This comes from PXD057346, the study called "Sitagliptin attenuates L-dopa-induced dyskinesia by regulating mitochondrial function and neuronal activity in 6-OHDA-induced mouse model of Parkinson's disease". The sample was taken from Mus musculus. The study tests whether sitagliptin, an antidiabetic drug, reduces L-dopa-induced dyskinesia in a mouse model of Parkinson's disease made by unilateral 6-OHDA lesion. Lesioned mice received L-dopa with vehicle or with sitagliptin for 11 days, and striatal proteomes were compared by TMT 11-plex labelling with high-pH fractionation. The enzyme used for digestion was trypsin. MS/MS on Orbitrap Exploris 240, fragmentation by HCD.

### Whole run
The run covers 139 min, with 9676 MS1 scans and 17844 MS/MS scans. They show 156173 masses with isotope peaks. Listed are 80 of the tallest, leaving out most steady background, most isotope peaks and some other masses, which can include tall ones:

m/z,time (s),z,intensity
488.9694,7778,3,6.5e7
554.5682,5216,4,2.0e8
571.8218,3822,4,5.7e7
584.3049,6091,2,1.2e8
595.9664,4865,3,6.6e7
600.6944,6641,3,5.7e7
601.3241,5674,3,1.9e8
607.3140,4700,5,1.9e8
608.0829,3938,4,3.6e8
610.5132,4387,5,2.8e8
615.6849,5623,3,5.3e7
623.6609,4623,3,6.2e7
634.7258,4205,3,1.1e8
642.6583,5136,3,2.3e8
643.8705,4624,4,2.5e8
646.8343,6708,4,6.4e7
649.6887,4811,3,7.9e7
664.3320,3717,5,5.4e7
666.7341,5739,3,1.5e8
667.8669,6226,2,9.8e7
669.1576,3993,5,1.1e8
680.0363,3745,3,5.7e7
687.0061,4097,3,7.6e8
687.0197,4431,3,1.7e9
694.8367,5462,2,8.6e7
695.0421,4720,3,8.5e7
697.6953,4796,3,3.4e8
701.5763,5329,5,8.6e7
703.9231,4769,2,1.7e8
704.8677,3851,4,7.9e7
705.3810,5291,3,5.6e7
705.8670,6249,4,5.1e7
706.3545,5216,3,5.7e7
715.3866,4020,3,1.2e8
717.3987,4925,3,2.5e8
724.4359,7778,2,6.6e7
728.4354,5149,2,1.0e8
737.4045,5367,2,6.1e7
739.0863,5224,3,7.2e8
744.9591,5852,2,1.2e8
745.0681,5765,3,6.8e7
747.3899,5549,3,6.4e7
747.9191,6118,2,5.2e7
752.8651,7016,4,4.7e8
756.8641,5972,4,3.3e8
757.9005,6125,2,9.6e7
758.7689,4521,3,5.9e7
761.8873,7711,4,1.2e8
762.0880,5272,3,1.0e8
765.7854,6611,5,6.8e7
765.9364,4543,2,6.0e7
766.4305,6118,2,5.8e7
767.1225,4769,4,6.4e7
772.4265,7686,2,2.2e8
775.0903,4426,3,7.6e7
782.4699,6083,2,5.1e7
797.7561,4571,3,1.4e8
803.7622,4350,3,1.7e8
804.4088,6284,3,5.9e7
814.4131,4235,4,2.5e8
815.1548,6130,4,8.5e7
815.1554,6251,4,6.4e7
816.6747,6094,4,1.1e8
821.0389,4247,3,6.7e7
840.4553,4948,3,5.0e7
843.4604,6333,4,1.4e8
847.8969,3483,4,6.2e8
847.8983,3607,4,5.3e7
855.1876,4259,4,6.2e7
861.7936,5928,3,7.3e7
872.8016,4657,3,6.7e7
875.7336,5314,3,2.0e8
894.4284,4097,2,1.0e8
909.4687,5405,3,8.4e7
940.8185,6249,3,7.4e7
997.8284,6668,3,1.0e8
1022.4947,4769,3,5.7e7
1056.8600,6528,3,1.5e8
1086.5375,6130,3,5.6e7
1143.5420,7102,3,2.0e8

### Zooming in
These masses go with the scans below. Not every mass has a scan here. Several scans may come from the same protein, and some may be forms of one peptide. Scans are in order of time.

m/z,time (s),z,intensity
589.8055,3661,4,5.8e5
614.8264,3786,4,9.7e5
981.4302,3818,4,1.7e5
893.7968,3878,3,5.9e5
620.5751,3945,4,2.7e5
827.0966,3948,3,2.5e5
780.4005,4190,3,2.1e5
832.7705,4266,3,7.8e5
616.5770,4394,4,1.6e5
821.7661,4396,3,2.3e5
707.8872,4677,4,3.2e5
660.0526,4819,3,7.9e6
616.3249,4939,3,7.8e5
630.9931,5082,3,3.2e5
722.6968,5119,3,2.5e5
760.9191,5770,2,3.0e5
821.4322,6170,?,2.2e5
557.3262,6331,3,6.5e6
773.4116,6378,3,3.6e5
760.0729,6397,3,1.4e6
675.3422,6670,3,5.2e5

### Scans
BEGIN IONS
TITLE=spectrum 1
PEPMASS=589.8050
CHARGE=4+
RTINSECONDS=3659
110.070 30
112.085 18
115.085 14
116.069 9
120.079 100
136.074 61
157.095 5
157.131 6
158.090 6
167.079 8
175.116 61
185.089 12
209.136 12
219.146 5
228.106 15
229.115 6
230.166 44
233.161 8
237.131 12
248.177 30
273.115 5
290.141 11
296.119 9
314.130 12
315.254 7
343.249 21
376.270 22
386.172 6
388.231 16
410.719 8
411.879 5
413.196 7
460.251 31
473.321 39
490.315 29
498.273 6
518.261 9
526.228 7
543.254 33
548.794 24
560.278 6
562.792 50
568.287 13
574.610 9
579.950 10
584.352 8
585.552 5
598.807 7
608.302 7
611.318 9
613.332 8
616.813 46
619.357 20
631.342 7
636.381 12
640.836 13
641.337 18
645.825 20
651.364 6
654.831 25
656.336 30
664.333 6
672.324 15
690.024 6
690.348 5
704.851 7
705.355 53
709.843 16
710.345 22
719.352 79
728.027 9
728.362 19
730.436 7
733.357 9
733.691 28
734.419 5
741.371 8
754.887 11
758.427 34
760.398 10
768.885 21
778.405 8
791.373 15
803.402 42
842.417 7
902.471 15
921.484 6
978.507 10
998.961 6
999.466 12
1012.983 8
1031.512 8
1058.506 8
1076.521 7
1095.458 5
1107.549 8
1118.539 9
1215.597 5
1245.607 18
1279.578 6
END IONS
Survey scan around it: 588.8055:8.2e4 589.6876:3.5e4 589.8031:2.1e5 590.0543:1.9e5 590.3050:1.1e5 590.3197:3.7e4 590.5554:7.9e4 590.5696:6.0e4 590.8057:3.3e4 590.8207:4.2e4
Rank 1: [TMT6plex]-LFERYGEPSEVFINRDR [99%]
Ion assignments: imm F at 120.08; b(10)^2+ at 719.35; y(1) at 175.12; imm Y at 136.07; b(7)^2+ at 562.79; y(10)^2+ at 616.81; cleaved tag at 230.17; y(6)-NH3 at 803.40; b(4)-NH3 at 758.43; y(4)-NH3 at 543.25; y(7)^2+ at 460.25; y(5)-NH3 at 656.34; b(2) at 490.32; b(9)^2+ at 654.83; b(10)-H2O^2+ at 710.35; b(1) at 343.25; b(11)^2+ at 768.89; b(9)-H2O^2+ at 645.83; b(3) at 619.36; b(16)^3+ isotope at 728.36; imm R-NH3 at 112.09; y(12)^2+ at 709.84; b(4)^2+ at 388.23; y(7)-NH3 at 902.47; y(11)-H2O^2+ at 672.32; y(13)^2+ at 791.37; y(9)^2+ at 568.29; y(16)-NH3^2+ isotope at 999.47; internal-EPS at 314.13; internal-PS at 185.09; y(2) at 290.14; b(6)-NH3 at 978.51; y(14)^3+ at 579.95; y(9)-NH3 at 1118.54; b(16)^3+ at 728.03; internal-EPS-H2O at 296.12; b(8)^2+ at 611.32; y(6)^2+ at 410.72; b(7)-NH3 at 1107.55; y(8)-NH3 at 1031.51; internal-PS-H2O at 167.08; b(12)^2+ at 842.42; internal-PSEV at 413.20; y(10)-NH3^2+ at 608.30; a(1) at 315.25; y(4) at 560.28; y(16)-NH3^2+ at 998.96; b(5)-NH3 at 921.48; internal-EV at 229.12; internal-NRD at 386.17; y(1)-NH3 at 158.09; b(6)^2+ at 498.27; y(2)-NH3 at 273.12; internal-PS-CO at 157.10; y(10)-NH3 at 1215.60

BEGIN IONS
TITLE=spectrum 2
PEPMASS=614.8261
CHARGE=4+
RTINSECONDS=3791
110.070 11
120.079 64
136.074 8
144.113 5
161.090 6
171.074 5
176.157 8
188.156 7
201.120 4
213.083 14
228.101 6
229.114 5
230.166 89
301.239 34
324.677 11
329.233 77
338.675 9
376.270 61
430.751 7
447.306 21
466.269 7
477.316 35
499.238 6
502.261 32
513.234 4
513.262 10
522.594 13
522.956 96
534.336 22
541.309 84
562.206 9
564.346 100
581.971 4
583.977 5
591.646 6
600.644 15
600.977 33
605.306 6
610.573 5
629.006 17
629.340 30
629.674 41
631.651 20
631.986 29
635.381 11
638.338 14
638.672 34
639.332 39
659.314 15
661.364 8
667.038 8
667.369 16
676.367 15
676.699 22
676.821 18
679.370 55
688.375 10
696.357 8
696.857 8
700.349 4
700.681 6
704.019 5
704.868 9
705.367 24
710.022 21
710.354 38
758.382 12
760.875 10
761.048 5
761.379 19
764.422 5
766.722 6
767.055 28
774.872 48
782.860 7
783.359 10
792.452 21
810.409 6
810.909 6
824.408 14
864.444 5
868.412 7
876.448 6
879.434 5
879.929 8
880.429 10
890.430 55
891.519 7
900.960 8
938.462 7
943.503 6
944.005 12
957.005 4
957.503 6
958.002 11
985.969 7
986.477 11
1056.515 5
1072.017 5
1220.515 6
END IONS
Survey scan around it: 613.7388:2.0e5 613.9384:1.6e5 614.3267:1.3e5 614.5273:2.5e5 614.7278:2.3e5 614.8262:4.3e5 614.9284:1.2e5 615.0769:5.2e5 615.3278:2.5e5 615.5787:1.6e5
Rank 1: [TMT6plex]-VPDFSDYRRAEVLDSTK[TMT6plex] [99%]
Ion assignments: y(3) at 564.35; y(11)^3+ at 522.96; cleaved tag at 230.17; b(3) at 541.31; b(1) at 329.23; imm F at 120.08; y(1) at 376.27; b(6) at 890.43; y(4) at 679.37; b(11)-NH3^2+ at 774.87; y(14)^3+ at 639.33; b(10)-NH3^2+ at 710.35; y(2) at 477.32; a(1) at 301.24; b(14)^3+ isotope at 631.99; y(5) at 792.45; y(16)^3+ at 710.02; b(14)^3+ at 631.65; internal-PD at 213.08; b(12)-NH3^2+ at 824.41; b(11)^3+ at 522.59; b(4) at 688.38; internal-PDFSD at 562.21; y(4)-H2O at 661.36; imm Y at 136.07; y(6) at 891.52; b(14)-NH3^2+ at 938.46; y(13)-NH3^2+ at 876.45; internal-EV at 229.11; p-NH3^4+ at 610.57; internal-EV-CO at 201.12

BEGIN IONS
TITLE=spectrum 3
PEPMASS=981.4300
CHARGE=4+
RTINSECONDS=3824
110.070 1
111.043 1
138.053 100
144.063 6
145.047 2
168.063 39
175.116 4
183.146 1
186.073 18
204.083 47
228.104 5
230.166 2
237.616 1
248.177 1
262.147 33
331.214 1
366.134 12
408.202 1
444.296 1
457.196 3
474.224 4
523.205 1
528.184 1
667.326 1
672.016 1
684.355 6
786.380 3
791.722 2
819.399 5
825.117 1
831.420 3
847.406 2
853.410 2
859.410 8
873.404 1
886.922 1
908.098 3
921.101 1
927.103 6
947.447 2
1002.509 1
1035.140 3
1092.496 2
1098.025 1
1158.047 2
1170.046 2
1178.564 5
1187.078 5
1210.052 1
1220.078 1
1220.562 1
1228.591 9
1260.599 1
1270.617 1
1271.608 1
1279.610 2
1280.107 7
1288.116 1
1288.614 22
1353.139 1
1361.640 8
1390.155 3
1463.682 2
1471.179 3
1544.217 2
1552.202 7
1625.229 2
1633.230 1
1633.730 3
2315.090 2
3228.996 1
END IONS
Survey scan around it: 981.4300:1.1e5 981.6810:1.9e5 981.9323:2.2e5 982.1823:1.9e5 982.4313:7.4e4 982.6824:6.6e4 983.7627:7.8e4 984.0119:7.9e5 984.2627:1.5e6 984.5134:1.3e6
Rank 1: [TMT6plex]-TLYRFENQTC[Carbamidomethyl]FPLPDSR plus an N-glycan near 1550 Da; its composition is open [90%]
Ion assignments: HexNAc fragment at 138.05; HexNAc at 204.08; HexNAc-2H2O at 168.06; y(2) at 262.15; Y1^2+ at 1288.61; HexNAc-H2O at 186.07; HexHexNAc at 366.13; Y1^3+ at 859.41; Y1+Fuc^2+ at 1361.64; Y4^2+ at 1552.20; y(6) at 684.36; Y2^3+ at 927.10; HexNAc fragment at 144.06; Y0^2+ at 1187.08; y(1) at 175.12; y(4) at 474.22; Y5^2+ isotope at 1633.73; y(4)-NH3 at 457.20; Y3^2+ at 1471.18; Y2^2+ at 1390.16; Y4^3+ at 1035.14; Y1+Fuc^3+ at 908.10; y(7) at 831.42; cleaved tag at 230.17; Y0^3+ at 791.72; y(9) at 1092.50; Y5^2+ at 1633.23; b(2) at 444.30; b(1) at 331.21; Hex2HexNAc at 528.18; y(4)^2+ at 237.62; y(10) at 1220.56

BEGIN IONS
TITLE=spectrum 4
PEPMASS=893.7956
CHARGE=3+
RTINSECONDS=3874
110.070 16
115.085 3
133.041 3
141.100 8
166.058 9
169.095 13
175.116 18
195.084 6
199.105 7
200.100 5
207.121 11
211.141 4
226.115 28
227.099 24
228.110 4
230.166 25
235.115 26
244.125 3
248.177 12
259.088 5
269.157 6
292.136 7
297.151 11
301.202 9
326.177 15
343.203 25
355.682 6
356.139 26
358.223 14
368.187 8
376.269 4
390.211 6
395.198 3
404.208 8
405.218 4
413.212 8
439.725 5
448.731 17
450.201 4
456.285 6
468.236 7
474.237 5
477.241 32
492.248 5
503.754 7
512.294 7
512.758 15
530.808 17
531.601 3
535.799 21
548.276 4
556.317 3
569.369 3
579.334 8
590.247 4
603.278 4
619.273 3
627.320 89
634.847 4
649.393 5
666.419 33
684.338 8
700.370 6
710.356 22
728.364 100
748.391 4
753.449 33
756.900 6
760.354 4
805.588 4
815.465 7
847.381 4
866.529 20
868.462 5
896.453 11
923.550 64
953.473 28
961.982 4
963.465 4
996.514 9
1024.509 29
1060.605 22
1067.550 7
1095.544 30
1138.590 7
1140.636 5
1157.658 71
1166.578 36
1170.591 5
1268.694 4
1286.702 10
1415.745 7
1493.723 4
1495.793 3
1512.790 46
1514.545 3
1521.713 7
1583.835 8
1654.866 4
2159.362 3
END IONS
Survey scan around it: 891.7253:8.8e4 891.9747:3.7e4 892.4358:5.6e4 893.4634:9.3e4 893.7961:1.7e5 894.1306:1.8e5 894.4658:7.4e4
Rank 1: [TMT6plex]-AGPGDTPAGAAAPEEPHGLSPLLPAR at M+1 [99%]
Ion assignments: b(6) at 728.36; b(5) at 627.32; y(11) at 1157.66; y(9) at 923.55; y(14) at 1512.79; b(12) at 1166.58; y(6) at 666.42; y(7) at 753.45; b(11) at 1095.54; b(10) at 1024.51; b(9) at 953.47; internal-PAG at 226.12; internal-PH at 235.12; internal-PEE at 356.14; cleaved tag at 230.17; y(3) at 343.20; internal-PE at 227.10; b(6)-H2O at 710.36; y(10) at 1060.61; y(8) at 866.53; y(1) at 175.12; y(10)^2+ at 530.81; imm H at 110.07; y(3)-NH3 at 326.18; b(2) at 358.22; internal-PA at 169.10; b(8) at 896.45; internal-PH-CO at 207.12; internal-PAGA at 297.15; y(12) at 1286.70; b(1) at 301.20; a(10) at 996.51; internal-PAGAA at 368.19; internal-PA-CO at 141.10; y(15) at 1583.84; y(11)^2+ at 579.33; b(15) at 1521.71; a(11) at 1067.55; a(12) at 1138.59; internal-PHG at 292.14; b(4) at 512.29; y(13) at 1415.75; internal-TP at 199.11; y(14)^2+ at 756.90; internal-HG at 195.08; a(6) at 700.37; y(4) at 456.29; y(11)-NH3 at 1140.64; a(8) at 868.46; internal-AGA at 200.10; internal-PHGLS at 492.25; internal-EE at 259.09; y(6)-NH3 at 649.39; internal-PL at 211.14; y(12)-H2O at 1268.69; a(15) at 1493.72; y(12)-H2O^2+ at 634.85; b(19)^2+ at 963.47; internal-PHGL at 405.22; internal-PEEPH at 590.25; y(14)-NH3^2+ at 748.39; y(16) at 1654.87; internal-HGLS at 395.20; y(5) at 569.37

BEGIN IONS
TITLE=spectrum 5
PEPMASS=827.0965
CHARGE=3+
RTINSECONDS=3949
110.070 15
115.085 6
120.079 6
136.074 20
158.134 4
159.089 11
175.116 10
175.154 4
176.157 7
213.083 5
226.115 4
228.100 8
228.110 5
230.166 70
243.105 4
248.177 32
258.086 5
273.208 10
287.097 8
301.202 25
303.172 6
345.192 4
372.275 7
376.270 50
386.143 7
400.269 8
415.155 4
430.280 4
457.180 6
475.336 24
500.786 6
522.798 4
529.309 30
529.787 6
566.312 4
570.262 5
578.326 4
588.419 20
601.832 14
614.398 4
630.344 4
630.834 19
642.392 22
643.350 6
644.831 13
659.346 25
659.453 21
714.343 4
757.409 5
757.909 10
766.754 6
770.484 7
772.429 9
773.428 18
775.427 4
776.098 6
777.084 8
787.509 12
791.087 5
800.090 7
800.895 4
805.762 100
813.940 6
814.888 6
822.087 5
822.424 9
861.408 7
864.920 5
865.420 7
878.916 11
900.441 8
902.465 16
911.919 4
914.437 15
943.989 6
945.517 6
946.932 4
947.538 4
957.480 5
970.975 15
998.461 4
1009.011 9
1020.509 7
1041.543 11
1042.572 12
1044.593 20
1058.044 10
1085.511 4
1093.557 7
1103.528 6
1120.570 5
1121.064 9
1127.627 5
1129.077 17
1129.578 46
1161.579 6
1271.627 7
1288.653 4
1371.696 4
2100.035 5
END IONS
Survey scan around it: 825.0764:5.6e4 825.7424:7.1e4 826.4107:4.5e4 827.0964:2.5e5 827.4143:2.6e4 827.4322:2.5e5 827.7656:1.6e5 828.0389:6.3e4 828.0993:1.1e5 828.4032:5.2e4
Rank 1: [TMT6plex]-AVELMERTEM[Oxidation]PC[Carbamidomethyl]QALVK[TMT6plex] [99%]
Ion assignments: p-CH4SO^3+ at 805.76; cleaved tag at 230.17; y(1) at 376.27; b(3) at 529.31; b(1) at 301.20; y(2) at 475.34; b(4) at 642.39; y(4) at 659.45; y(7) at 1044.59; y(3) at 588.42; b(5) at 773.43; b(6) at 902.47; b(9)^2+ at 644.83; y(5) at 787.51; b(7)-NH3 at 1041.54; a(1) at 273.21; b(2) at 400.27; b(9)-NH3 at 1271.63; a(2) at 372.28; internal-PC[Carbamidomethyl]Q at 386.14; y(5)-NH3 at 770.48; internal-PC[Carbamidomethyl]QA at 457.18; b(7)^2+ at 529.79; y(8)-CH4SO at 1127.63; internal-PC[Carbamidomethyl]QAL at 570.26; b(9) at 1288.65; y(7)^2+ at 522.80; a(4) at 614.40; b(10)-CH4SO at 1371.70; y(6) at 947.54

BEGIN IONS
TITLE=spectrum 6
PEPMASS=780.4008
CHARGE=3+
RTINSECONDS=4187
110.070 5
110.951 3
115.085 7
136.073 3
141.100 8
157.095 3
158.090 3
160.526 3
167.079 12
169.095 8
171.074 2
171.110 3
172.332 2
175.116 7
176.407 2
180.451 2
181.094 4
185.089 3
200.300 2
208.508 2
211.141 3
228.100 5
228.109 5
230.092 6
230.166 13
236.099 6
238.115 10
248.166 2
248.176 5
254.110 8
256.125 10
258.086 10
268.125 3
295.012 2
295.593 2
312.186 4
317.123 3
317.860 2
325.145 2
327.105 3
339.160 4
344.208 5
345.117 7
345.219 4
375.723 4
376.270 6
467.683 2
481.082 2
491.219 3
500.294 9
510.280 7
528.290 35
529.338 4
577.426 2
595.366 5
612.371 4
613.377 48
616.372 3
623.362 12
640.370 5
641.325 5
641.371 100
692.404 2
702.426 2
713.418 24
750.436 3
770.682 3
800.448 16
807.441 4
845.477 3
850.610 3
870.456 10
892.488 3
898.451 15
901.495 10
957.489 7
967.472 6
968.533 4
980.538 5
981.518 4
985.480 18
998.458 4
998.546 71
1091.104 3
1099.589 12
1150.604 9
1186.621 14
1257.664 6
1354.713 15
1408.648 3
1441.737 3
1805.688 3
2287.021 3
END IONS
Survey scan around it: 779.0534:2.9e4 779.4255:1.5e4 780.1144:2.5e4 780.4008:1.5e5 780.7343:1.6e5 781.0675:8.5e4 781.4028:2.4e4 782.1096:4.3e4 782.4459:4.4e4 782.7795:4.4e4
Rank 1: [TMT6plex]-GGPSLPC[Carbamidomethyl]SPASTPTSPSALGIR [99%]
Ion assignments: b(5) at 641.37; y(10) at 998.55; a(5) at 613.38; b(4) at 528.29; y(7) at 713.42; b(8) at 985.48; y(8) at 800.45; b(7) at 898.45; y(14) at 1354.71; y(12) at 1186.62; cleaved tag at 230.17; b(5)-H2O at 623.36; y(11) at 1099.59; internal-PS-H2O at 167.08; internal-PC[Carbamidomethyl] at 258.09; y(9) at 901.50; internal-SPA at 256.13; a(7) at 870.46; internal-SPA-H2O at 238.12; a(4) at 500.29; internal-PA at 169.10; internal-PA-CO at 141.10; internal-PC[Carbamidomethyl]S at 345.12; a(8) at 957.49; y(1) at 175.12; b(4)-H2O at 510.28; b(8)-H2O at 967.47; internal-PC[Carbamidomethyl]-CO at 230.09; y(13) at 1257.66; b(2) at 344.21; y(10)-H2O at 980.54; y(5) at 529.34; y(10)-NH3 at 981.52; y(3) at 345.22; internal-LG at 171.11; internal-PS-CO at 157.10; y(15) at 1441.74; internal-PC[Carbamidomethyl]S-H2O at 327.11; internal-PS at 185.09; y(6) at 616.37; y(1)-NH3 at 158.09; internal-LP at 211.14

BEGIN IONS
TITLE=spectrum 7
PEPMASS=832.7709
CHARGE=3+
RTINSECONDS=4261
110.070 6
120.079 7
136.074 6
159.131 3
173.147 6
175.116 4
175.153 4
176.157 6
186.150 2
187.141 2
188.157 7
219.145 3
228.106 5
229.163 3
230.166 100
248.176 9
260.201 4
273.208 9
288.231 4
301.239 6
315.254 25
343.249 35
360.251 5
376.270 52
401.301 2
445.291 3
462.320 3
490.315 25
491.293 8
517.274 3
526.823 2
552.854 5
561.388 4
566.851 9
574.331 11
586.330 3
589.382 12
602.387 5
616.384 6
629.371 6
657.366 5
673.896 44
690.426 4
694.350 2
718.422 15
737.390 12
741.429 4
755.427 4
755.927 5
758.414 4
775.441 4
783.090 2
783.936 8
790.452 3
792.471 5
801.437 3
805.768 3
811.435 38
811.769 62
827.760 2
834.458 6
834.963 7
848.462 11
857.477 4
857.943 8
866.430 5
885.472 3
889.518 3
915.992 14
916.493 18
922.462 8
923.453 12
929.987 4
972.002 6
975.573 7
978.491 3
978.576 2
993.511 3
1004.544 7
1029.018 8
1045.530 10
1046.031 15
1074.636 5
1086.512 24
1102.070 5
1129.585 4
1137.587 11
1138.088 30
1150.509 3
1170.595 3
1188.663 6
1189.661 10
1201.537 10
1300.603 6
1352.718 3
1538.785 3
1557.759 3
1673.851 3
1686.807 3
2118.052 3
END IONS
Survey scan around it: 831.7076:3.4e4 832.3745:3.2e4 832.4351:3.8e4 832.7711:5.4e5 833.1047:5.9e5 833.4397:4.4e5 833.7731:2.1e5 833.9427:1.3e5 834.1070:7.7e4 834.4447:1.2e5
Rank 1: [TMT6plex]-IFVEGK[TMT6plex]VDYGEYM[Oxidation]DK[TMT6plex] [99%]
Ion assignments: cleaved tag at 230.17; p-CH4SO^3+ isotope at 811.77; y(1) at 376.27; b(8)^2+ at 673.90; p-CH4SO^3+ at 811.44; b(1) at 343.25; b(2) at 490.32; a(1) at 315.25; y(7)-CH4SO at 1086.51; b(4) at 718.42; y(4)-CH4SO at 737.39; y(6)-CH4SO at 923.45; b(3) at 589.38; y(3)-CH4SO at 574.33; b(11)^2+ at 848.46; y(8)-CH4SO at 1201.54; b(6)^2+ at 566.85; b(10)^2+ at 783.94; y(2) at 491.29; imm F at 120.08; y(9)-CH4SO at 1300.60; b(7)^2+ at 616.38; imm Y at 136.07; internal-GK[TMT6plex]VD at 629.37; b(9)^2+ isotope at 755.93; y(5)-CH4SO at 866.43; a(3) at 561.39; b(9)^2+ at 755.43; b(12)^2+ at 929.99; b(5) at 775.44; a(4) at 690.43; a(2) at 462.32; y(7) at 1150.51

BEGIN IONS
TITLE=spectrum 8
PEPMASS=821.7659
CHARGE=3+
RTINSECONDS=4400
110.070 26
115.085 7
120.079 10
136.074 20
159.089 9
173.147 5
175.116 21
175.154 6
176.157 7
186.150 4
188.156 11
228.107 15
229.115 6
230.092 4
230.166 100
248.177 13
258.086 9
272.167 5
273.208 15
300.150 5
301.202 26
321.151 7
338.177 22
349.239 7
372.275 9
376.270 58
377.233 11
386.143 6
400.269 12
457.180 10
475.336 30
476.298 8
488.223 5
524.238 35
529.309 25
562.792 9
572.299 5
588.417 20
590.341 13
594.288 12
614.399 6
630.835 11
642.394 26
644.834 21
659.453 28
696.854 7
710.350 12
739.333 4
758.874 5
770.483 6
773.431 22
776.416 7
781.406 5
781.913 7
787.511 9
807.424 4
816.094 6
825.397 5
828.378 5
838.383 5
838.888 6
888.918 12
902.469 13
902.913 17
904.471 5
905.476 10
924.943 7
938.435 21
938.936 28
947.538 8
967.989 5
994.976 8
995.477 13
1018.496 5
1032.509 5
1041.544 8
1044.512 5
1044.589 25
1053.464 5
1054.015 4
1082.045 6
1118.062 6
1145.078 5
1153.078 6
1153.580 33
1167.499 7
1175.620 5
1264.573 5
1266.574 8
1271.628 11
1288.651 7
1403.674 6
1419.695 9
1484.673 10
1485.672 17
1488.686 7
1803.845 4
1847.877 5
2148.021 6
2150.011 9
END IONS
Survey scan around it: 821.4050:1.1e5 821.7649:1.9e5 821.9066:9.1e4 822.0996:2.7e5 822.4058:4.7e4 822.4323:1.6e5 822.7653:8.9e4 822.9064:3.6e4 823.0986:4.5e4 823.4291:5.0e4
Against scan 5, this peptide measures about 15.99 Da lighter. The peaks in common include that scan's b(9)^2+, y(1), y(2), y(3), y(4), y(5), y(6) and y(7).
Rank 1: [TMT6plex]-AVELMERTEMPC[Carbamidomethyl]QALVK[TMT6plex] [99%]
Ion assignments: cleaved tag at 230.17; y(1) at 376.27; y(2) at 475.34; b(14)^2+ isotope at 938.94; y(4) at 659.45; b(4) at 642.39; b(1) at 301.20; b(3) at 529.31; y(7) at 1044.59; b(5) at 773.43; b(9)^2+ at 644.83; b(14)^2+ at 938.44; y(3) at 588.42; b(13)^2+ at 902.91; a(1) at 273.21; b(6) at 902.47; b(15)^2+ isotope at 995.48; b(2) at 400.27; b(10)^2+ at 710.35; b(9)-NH3 at 1271.63; internal-PC[Carbamidomethyl]QA at 457.18; y(5) at 787.51; a(2) at 372.28; b(10) at 1419.70; b(7)-NH3 at 1041.54; b(15)^2+ at 994.98; y(6) at 947.54; b(9) at 1288.65; y(11)^2+ isotope at 781.91; b(12)^2+ at 838.89; a(4) at 614.40; p-NH3^3+ at 816.09; y(16)^2+ at 1082.05; y(5)-NH3 at 770.48; internal-PC[Carbamidomethyl]Q at 386.14; b(16)^2+ at 1044.51; y(11)^2+ at 781.41; y(15)^2+ at 1032.51; y(14)^2+ at 967.99; y(8) at 1175.62; b(11)^2+ at 758.87

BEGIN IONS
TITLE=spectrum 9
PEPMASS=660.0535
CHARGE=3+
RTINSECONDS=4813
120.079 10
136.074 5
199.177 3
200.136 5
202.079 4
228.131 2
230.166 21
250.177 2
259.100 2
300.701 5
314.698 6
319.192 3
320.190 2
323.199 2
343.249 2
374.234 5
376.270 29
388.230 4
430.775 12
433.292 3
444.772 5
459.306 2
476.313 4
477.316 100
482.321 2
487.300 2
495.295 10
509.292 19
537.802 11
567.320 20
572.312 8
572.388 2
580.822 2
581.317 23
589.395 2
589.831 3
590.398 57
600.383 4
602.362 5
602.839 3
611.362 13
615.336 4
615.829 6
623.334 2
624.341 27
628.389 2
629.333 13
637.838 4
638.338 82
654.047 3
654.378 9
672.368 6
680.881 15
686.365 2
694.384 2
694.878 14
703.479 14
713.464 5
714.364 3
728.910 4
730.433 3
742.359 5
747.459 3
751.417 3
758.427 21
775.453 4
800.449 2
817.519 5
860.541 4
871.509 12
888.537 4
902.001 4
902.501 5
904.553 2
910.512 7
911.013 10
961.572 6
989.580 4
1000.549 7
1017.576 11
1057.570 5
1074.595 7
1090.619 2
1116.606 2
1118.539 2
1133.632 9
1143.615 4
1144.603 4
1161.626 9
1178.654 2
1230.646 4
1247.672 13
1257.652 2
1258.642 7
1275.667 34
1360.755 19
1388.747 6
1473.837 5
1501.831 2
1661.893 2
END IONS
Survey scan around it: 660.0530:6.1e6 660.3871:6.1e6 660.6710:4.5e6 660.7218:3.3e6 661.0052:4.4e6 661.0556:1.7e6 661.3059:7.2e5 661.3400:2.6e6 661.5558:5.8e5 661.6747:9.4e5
Rank 1: [TMT6plex]-LREFLEGSNLITK[TMT6plex] [99%]
Ion assignments: y(2) at 477.32; b(9)^2+ at 638.34; y(3) at 590.40; b(9) at 1275.67; y(1) at 376.27; b(8)^2+ at 581.32; cleaved tag at 230.17; b(4)-NH3 at 758.43; b(6)^2+ at 509.29; a(10) at 1360.76; y(4) at 703.48; b(10)^2+ at 694.88; a(9) at 1247.67; b(9)-H2O^2+ at 629.33; b(3)-NH3 at 611.36; b(5)-NH3 at 871.51; b(7)^2+ at 537.80; b(6) at 1017.58; imm F at 120.08; p-NH3^3+ at 654.38; b(8) at 1161.63; a(8) at 1133.63; b(8)-H2O^2+ at 572.31; b(6)-NH3 at 1000.55; b(9)-NH3 at 1258.64; b(7) at 1074.60; b(10) at 1388.75; b(3)^2+ at 314.70; y(7) at 961.57; b(5)^2+ at 444.77; a(11) at 1473.84; y(5) at 817.52; b(7)-NH3 at 1057.57; internal-NL-CO at 200.14; a(5) at 860.54; p^2+ at 989.58; b(4)^2+ at 388.23; b(5) at 888.54; b(8)-H2O at 1143.62; internal-SN at 202.08; b(8)-NH3 at 1144.60; b(4) at 775.45; p-H2O^3+ at 654.05; b(11)^2+ at 751.42; a(4) at 747.46; y(2)-H2O at 459.31; y(3)-H2O at 572.39; y(8) at 1090.62; y(6) at 904.55; b(10)-NH3^2+ at 686.37; b(1) at 343.25; b(3) at 628.39; b(2)-NH3 at 482.32; internal-GSN at 259.10; b(2)^2+ at 250.18; b(9)-H2O at 1257.65; internal-NL at 228.13; b(11) at 1501.83

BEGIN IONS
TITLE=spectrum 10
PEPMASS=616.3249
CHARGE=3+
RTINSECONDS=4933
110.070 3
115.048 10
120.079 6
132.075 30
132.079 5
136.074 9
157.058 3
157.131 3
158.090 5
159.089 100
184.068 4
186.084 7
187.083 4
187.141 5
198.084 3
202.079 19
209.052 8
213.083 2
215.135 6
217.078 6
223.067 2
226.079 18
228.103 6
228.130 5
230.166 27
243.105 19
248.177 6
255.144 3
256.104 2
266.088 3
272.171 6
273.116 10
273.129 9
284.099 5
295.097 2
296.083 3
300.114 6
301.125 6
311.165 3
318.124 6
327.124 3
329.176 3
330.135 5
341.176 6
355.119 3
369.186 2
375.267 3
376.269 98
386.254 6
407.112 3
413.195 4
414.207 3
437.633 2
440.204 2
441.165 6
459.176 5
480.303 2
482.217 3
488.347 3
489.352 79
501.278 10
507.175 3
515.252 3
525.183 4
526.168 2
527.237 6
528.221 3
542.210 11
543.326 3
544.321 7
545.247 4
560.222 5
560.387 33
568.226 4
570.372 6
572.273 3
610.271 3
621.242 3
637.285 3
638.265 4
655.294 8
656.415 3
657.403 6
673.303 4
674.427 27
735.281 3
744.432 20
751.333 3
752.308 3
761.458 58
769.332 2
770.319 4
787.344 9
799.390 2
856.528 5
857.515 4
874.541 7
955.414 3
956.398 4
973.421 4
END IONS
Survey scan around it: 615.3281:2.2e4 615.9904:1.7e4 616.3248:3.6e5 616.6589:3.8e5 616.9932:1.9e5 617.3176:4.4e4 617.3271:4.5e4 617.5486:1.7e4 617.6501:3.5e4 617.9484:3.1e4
Rank 1: NQSETLNWLSNAIK[TMT6plex] [99%]
Ion assignments: imm W at 159.09; y(1) at 376.27; y(2) at 489.35; y(5) at 761.46; y(3) at 560.39; cleaved tag at 230.17; y(4) at 674.43; y(5)-NH3 at 744.43; internal-SN at 202.08; b(2) at 243.11; b(2)-NH3 at 226.08; b(5)-H2O at 542.21; internal-SNA at 273.12; internal-NW-CO at 273.13; b(7) at 787.34; b(6)-H2O at 655.29; internal-NA at 186.08; y(6) at 874.54; internal-SET-H2O at 300.11; internal-TL at 215.14; y(4)-NH3 at 657.40; internal-NW at 301.13; internal-SE at 217.08; internal-SET at 318.12; b(4)-H2O at 441.17; internal-LN at 228.13; internal-NA-CO at 158.09; b(5) at 560.22; y(6)-H2O at 856.53; b(3) at 330.14; b(4) at 459.18; internal-TL-CO at 187.14; b(8)-NH3 at 956.40; b(6) at 673.30; b(8) at 973.42; b(7)-NH3 at 770.32; y(6)-NH3 at 857.52; internal-SN-H2O at 184.07; internal-TLNW at 515.25; internal-LNW at 414.21; internal-TLN at 329.18; y(4)-H2O at 656.42; internal-TLN-H2O at 311.17; b(8)-H2O at 955.41; b(7)-H2O at 769.33

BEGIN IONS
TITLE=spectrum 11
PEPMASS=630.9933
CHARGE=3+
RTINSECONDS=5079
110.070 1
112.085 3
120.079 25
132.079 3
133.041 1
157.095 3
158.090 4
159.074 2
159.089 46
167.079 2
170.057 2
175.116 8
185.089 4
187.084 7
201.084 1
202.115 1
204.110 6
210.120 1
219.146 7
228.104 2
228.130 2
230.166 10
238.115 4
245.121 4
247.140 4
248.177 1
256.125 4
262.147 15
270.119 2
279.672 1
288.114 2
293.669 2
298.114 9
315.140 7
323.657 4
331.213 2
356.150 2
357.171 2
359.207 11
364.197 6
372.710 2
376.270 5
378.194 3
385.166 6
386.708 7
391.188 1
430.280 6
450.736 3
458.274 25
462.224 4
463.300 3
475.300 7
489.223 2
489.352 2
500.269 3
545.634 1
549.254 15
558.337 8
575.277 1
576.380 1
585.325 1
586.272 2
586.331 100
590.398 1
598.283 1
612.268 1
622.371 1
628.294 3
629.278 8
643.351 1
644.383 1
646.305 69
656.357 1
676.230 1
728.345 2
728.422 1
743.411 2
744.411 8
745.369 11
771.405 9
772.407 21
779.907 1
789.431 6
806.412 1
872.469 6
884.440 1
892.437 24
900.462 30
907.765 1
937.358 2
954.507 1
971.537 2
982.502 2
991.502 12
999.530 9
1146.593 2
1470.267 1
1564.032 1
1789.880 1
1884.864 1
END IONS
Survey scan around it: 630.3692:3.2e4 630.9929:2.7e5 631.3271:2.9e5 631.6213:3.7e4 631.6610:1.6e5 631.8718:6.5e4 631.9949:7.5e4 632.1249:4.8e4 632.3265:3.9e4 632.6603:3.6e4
Rank 1: [TMT6plex]-EVQWQVFVPSAESR [99%]
Ion assignments: b(3) at 586.33; y(6) at 646.31; imm W at 159.09; b(5) at 900.46; b(2) at 458.27; imm F at 120.08; y(8) at 892.44; b(4) at 772.41; y(2) at 262.15; y(5) at 549.25; y(9) at 991.50; y(7) at 745.37; b(1) at 359.21; cleaved tag at 230.17; b(6) at 999.53; y(6)-NH3 at 629.28; y(1) at 175.12; a(4) at 744.41; a(3) at 558.34; y(6)-NH3^2+ at 315.14; internal-VF-CO at 219.15; internal-PSAE at 385.17; a(5) at 872.47; a(2) at 430.28; internal-PS at 185.09; internal-PSA-H2O at 238.12; internal-VF at 247.14; y(6)^2+ at 323.66; y(1)-NH3 at 158.09; y(2)-NH3 at 245.12; internal-PSA at 256.13; y(4) at 462.22; y(6)-H2O at 628.29; internal-PS-CO at 157.10; imm R-NH3 at 112.09; internal-SAE at 288.11; a(1) at 331.21; b(6)-NH3 at 982.50; internal-PS-H2O at 167.08; b(7) at 1146.59; a(6) at 971.54; internal-VQ at 228.13; internal-SA at 159.07; y(7)-NH3 at 728.35; y(3) at 391.19; internal-AE at 201.08

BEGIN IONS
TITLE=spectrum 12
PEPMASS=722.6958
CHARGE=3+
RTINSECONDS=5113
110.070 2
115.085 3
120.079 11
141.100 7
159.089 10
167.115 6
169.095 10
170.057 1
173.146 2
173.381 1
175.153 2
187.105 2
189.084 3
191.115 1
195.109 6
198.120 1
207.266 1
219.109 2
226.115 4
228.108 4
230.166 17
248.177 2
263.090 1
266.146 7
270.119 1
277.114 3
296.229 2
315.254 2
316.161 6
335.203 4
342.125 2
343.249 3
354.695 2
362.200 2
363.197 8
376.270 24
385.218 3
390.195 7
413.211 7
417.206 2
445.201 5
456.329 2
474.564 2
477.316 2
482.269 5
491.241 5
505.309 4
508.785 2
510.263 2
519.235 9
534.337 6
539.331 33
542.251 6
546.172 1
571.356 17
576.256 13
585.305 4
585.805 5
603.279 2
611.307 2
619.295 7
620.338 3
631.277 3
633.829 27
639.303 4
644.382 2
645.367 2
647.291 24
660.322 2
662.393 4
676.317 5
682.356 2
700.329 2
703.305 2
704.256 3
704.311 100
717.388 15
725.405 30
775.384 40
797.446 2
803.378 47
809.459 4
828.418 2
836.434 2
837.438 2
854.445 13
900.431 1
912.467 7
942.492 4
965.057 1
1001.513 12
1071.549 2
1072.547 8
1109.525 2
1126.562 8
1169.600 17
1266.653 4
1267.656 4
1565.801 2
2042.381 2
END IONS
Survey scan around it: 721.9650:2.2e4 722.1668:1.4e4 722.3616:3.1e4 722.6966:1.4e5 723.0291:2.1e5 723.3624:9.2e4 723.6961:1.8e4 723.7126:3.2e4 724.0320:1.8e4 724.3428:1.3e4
Rank 1: [TMT6plex]-C[Carbamidomethyl]EGAGVPPPAFEWYK[TMT6plex] [99%]
Ion assignments: b(5) at 704.31; b(6) at 803.38; a(6) at 775.38; y(2) at 539.33; y(3) at 725.41; y(8)^2+ at 633.83; b(4) at 647.29; y(1) at 376.27; y(7) at 1169.60; cleaved tag at 230.17; y(4) at 854.45; b(3) at 576.26; y(5) at 1001.51; imm F at 120.08; internal-PA at 169.10; imm W at 159.09; b(2) at 519.24; y(6) at 1072.55; internal-PPPA at 363.20; b(1) at 390.20; internal-PPAF at 413.21; internal-PA-CO at 141.10; internal-PPA at 266.15; a(4) at 619.30; internal-PP-CO at 167.12; internal-PPAFE at 542.25; internal-PAF at 316.16; internal-PP at 195.11; a(5) at 676.32; a(2) at 491.24; internal-PAFE at 445.20; y(7)^2+ isotope at 585.81; y(7)^2+ at 585.31; internal-PPPAFE at 639.30; y(8) isotope at 1267.66; y(8) at 1266.65; internal-FE at 277.11; internal-PAFEW at 631.28; internal-PPPAF at 510.26; internal-AF at 219.11; y(4)-H2O isotope at 837.44; y(4)-H2O at 836.43; y(3)-NH3^2+ at 354.70; a(1) at 362.20; y(9)^2+ at 682.36; b(7) at 900.43; internal-AF-CO at 191.12

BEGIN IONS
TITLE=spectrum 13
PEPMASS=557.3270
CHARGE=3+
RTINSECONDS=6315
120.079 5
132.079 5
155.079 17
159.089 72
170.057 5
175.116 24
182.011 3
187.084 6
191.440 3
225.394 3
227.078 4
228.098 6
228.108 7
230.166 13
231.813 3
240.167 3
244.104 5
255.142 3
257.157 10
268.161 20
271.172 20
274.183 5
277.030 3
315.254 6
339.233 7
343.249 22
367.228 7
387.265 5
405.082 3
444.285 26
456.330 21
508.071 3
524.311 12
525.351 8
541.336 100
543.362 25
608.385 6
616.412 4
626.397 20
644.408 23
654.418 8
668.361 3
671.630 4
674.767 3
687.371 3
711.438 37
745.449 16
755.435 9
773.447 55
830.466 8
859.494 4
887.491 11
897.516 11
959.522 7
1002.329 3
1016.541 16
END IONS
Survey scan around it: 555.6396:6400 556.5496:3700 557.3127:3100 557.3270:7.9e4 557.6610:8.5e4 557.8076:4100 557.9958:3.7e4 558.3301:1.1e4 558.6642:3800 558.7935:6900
Rank 1: [TMT6plex]-LLSTEWGLPGLVR [99%]
Ion assignments: y(5) at 541.34; imm W at 159.09; b(5) at 773.45; y(7) at 711.44; y(4) at 444.29; b(3) at 543.36; y(1) at 175.12; b(4) at 644.41; b(1) at 343.25; b(2) at 456.33; b(4)-H2O at 626.40; y(5)^2+ at 271.17; internal-GLP at 268.16; internal-PG at 155.08; a(5) at 745.45; b(7) at 1016.54; cleaved tag at 230.17; y(5)-NH3 at 524.31; y(8) at 897.52; y(2)-NH3 at 257.16; b(5)-H2O at 755.44; b(3)-H2O at 525.35; y(6) at 654.42; internal-PGLV at 367.23; b(6) at 959.52; a(1) at 315.25; y(3) at 387.27; internal-WG at 244.10; y(2) at 274.18; a(4) at 616.41

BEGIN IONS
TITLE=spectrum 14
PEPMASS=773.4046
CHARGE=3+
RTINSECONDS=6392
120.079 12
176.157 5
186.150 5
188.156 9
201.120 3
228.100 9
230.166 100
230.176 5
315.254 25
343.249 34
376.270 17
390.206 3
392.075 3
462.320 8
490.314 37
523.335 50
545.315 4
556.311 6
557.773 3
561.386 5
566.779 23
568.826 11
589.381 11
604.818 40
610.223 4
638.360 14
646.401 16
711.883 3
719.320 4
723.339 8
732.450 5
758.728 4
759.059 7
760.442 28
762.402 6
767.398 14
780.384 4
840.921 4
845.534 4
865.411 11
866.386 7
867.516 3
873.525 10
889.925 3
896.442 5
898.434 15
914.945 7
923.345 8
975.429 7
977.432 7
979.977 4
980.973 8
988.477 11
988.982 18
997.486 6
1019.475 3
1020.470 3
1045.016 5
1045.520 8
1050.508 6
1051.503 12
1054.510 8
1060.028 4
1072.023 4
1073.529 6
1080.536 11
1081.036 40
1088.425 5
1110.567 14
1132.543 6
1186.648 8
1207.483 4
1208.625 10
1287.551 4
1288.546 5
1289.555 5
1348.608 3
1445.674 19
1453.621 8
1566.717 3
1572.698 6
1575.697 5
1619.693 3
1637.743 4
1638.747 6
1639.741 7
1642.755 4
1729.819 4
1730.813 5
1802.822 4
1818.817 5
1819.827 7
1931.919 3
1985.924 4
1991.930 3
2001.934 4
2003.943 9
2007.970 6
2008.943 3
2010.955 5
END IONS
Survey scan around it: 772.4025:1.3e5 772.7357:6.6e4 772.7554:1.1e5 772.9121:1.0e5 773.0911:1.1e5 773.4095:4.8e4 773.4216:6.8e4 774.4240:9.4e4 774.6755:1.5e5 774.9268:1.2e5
Rank 1: [TMT6plex]-LFVGNLPTDITEEDFK[TMT6plex] plus a sodium ion in place of a proton (+21.982 Da), site not determined [90%]
Ion assignments: cleaved tag at 230.17; y(2) at 523.34; b(2) at 490.31; b(1) at 343.25; b(5) at 760.44; a(1) at 315.25; y(10) at 1445.67; y(15)^2+ isotope at 988.98; y(1) at 376.27; b(4) at 646.40; p-H2O^3+ at 767.40; y(3) at 638.36; y(7) at 1110.57; imm F at 120.08; y(15)^2+ at 988.48; b(3) at 589.38; y(13)^2+ at 865.41; b(6) at 873.53; b(9) at 1208.63; a(2) at 462.32; y(10)^2+ at 723.34; y(14)^2+ at 914.95; y(6) at 997.49; y(5) at 896.44; y(13) isotope at 1730.81; a(5) at 732.45; a(3) at 561.39; y(13) at 1729.82; a(6) at 845.53

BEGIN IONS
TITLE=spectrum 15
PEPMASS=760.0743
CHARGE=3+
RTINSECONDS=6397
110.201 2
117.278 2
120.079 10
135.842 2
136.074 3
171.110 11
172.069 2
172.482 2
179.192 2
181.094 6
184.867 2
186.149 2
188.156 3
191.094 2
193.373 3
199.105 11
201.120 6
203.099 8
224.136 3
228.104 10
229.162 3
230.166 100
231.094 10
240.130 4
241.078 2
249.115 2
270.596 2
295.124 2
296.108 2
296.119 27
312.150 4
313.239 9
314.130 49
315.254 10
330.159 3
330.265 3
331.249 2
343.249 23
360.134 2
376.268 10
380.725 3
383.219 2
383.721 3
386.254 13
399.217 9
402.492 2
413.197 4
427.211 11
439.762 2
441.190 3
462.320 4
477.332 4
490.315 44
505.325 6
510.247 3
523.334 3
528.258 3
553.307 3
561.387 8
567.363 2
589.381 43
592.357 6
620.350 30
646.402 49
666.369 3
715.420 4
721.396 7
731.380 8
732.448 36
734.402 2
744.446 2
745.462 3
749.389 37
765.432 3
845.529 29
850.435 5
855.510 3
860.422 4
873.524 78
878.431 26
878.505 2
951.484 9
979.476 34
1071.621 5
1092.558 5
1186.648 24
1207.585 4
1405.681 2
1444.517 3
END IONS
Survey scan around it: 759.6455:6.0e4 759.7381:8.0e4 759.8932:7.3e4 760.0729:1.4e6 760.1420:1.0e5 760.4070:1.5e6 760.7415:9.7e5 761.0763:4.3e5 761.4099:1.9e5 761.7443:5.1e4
Relative to scan 14, the neutral mass is about 39.99 Da lighter. The peaks in common include scan 14's b(1), b(2), b(3), b(4), b(6), y(1) and y(2). Shifted by that mass: scan 14's y(10) to 1405.68.
Rank 1: [TMT6plex]-LFVGNLPTDITEED[Dehydrated]FK[TMT6plex] [85%]
Ion assignments: cleaved tag at 230.17; b(6) at 873.52; internal-PTD at 314.13; b(4) at 646.40; b(2) at 490.32; b(3) at 589.38; y(4) at 749.39; y(6) at 979.48; y(3) at 620.35; a(6) at 845.53; internal-PTD-H2O at 296.12; y(5) at 878.43; b(9) at 1186.65; b(1) at 343.25; internal-PT-CO at 171.11; internal-PT at 199.11; internal-LPTD at 427.21; y(1) at 376.27; imm F at 120.08; internal-TE at 231.09; a(1) at 315.25; internal-TE-CO at 203.10; y(4)-H2O at 731.38; a(3) at 561.39; y(2)-H2O at 505.33; internal-PT-H2O at 181.09; y(7) at 1092.56; b(8) at 1071.62; a(2) at 462.32; y(8) at 1207.59; internal-TDI-H2O at 312.15; y(5)-H2O at 860.42; y(2) at 523.33; internal-PTDIT at 528.26; b(6)-H2O at 855.51; internal-TDI at 330.16; internal-TEE at 360.13; internal-GN at 172.07; y(10) at 1405.68

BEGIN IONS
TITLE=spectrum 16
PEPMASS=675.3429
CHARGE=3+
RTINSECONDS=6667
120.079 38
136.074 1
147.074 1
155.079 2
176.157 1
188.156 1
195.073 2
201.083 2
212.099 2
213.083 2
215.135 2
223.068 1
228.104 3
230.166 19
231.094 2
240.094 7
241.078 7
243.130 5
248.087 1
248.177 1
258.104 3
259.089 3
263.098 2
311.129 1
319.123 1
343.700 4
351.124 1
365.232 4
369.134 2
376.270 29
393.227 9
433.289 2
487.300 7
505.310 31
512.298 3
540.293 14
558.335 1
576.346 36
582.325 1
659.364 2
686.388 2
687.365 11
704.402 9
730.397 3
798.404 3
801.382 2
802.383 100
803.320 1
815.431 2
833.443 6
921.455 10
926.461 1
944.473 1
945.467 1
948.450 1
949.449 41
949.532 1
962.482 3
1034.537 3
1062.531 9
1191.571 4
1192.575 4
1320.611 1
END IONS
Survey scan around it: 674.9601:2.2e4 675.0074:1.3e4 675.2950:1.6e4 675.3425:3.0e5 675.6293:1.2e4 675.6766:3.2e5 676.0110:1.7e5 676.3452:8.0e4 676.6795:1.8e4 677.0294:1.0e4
Rank 1: [TMT6plex]-YFFDFLEEQAEK[TMT6plex] [99%]
Ion assignments: b(4) at 802.38; b(5) at 949.45; imm F at 120.08; y(3) at 576.35; y(2) at 505.31; y(1) at 376.27; cleaved tag at 230.17; b(2) at 540.29; b(3) at 687.37; a(5) at 921.46; y(4) at 704.40; b(1) at 393.23; b(6) at 1062.53; y(2)-H2O at 487.30; internal-EQ-H2O at 240.09; internal-EE-H2O at 241.08; y(5) at 833.44; internal-LE at 243.13; b(7) isotope at 1192.58; y(4)-H2O^2+ at 343.70; a(1) at 365.23; b(7) at 1191.57; a(6) at 1034.54; internal-EE at 259.09; y(6) at 962.48; internal-EQ at 258.10; a(2) at 512.30; y(5)-H2O at 815.43; internal-LE-CO at 215.14; a(3) at 659.36; internal-EE-CO at 231.09; internal-AE at 201.08; y(4)-H2O at 686.39; internal-FD at 263.10; y(6)-H2O at 944.47; y(3)-H2O at 558.34; b(8) at 1320.61; imm Y at 136.07

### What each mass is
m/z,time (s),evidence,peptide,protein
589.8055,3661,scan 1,[TMT6plex]-LFERYGEPSEVFINRDR,Pspc1
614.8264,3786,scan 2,[TMT6plex]-VPDFSDYRRAEVLDSTK[TMT6plex],Uqcrfs1
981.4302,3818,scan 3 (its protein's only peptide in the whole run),[TMT6plex]-TLYRFENQTC[Carbamidomethyl]FPLPDSR carrying about 1550 Da of N-glycan of unsettled composition,Vcan (rests on one peptide)
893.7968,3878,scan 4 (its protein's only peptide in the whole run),[TMT6plex]-AGPGDTPAGAAAPEEPHGLSPLLPAR at M+1,Kcnt1 (rests on one peptide)
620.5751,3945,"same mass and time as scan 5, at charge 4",[TMT6plex]-AVELMERTEM[Oxidation]PC[Carbamidomethyl]QALVK[TMT6plex],Ckap5
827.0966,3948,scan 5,[TMT6plex]-AVELMERTEM[Oxidation]PC[Carbamidomethyl]QALVK[TMT6plex],Ckap5
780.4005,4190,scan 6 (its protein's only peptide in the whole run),[TMT6plex]-GGPSLPC[Carbamidomethyl]SPASTPTSPSALGIR,Neurl1 (rests on one peptide)
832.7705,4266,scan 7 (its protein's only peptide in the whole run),[TMT6plex]-IFVEGK[TMT6plex]VDYGEYM[Oxidation]DK[TMT6plex],Ssbp1 (rests on one peptide)
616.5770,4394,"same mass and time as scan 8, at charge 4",[TMT6plex]-AVELMERTEMPC[Carbamidomethyl]QALVK[TMT6plex],Ckap5
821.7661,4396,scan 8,[TMT6plex]-AVELMERTEMPC[Carbamidomethyl]QALVK[TMT6plex],Ckap5
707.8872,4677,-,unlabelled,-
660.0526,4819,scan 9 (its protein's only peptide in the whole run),[TMT6plex]-LREFLEGSNLITK[TMT6plex],Srgap1 (rests on one peptide)
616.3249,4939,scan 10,NQSETLNWLSNAIK[TMT6plex],Ckap5
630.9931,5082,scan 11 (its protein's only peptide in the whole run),[TMT6plex]-EVQWQVFVPSAESR,Nisch (rests on one peptide)
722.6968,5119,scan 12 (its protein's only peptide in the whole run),[TMT6plex]-C[Carbamidomethyl]EGAGVPPPAFEWYK[TMT6plex],Negr1 (rests on one peptide)
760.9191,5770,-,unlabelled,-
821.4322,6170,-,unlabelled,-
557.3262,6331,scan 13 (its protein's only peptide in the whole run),[TMT6plex]-LLSTEWGLPGLVR,Prelid3a (rests on one peptide)
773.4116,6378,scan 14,"[TMT6plex]-LFVGNLPTDITEEDFK[TMT6plex], carrying a sodium ion in place of a proton (+21.982 Da) at an undetermined site",Pspc1
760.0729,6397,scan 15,[TMT6plex]-LFVGNLPTDITEED[Dehydrated]FK[TMT6plex],Pspc1
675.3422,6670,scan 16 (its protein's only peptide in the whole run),[TMT6plex]-YFFDFLEEQAEK[TMT6plex],Plxnd1 (rests on one peptide)

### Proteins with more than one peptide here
- Scans 1, 14 and 15: 2 peptides of Paraspeckle component 1 (Pspc1, Q8R326). These scans cover residues 83-98 and 100-116 of its 523 residues.
- Scans 5, 8 and 10: 2 peptides of Cytoskeleton-associated protein 5 (Ckap5, A2AGT5). These scans cover residues 626-642 and 731-744 of its 2032 residues.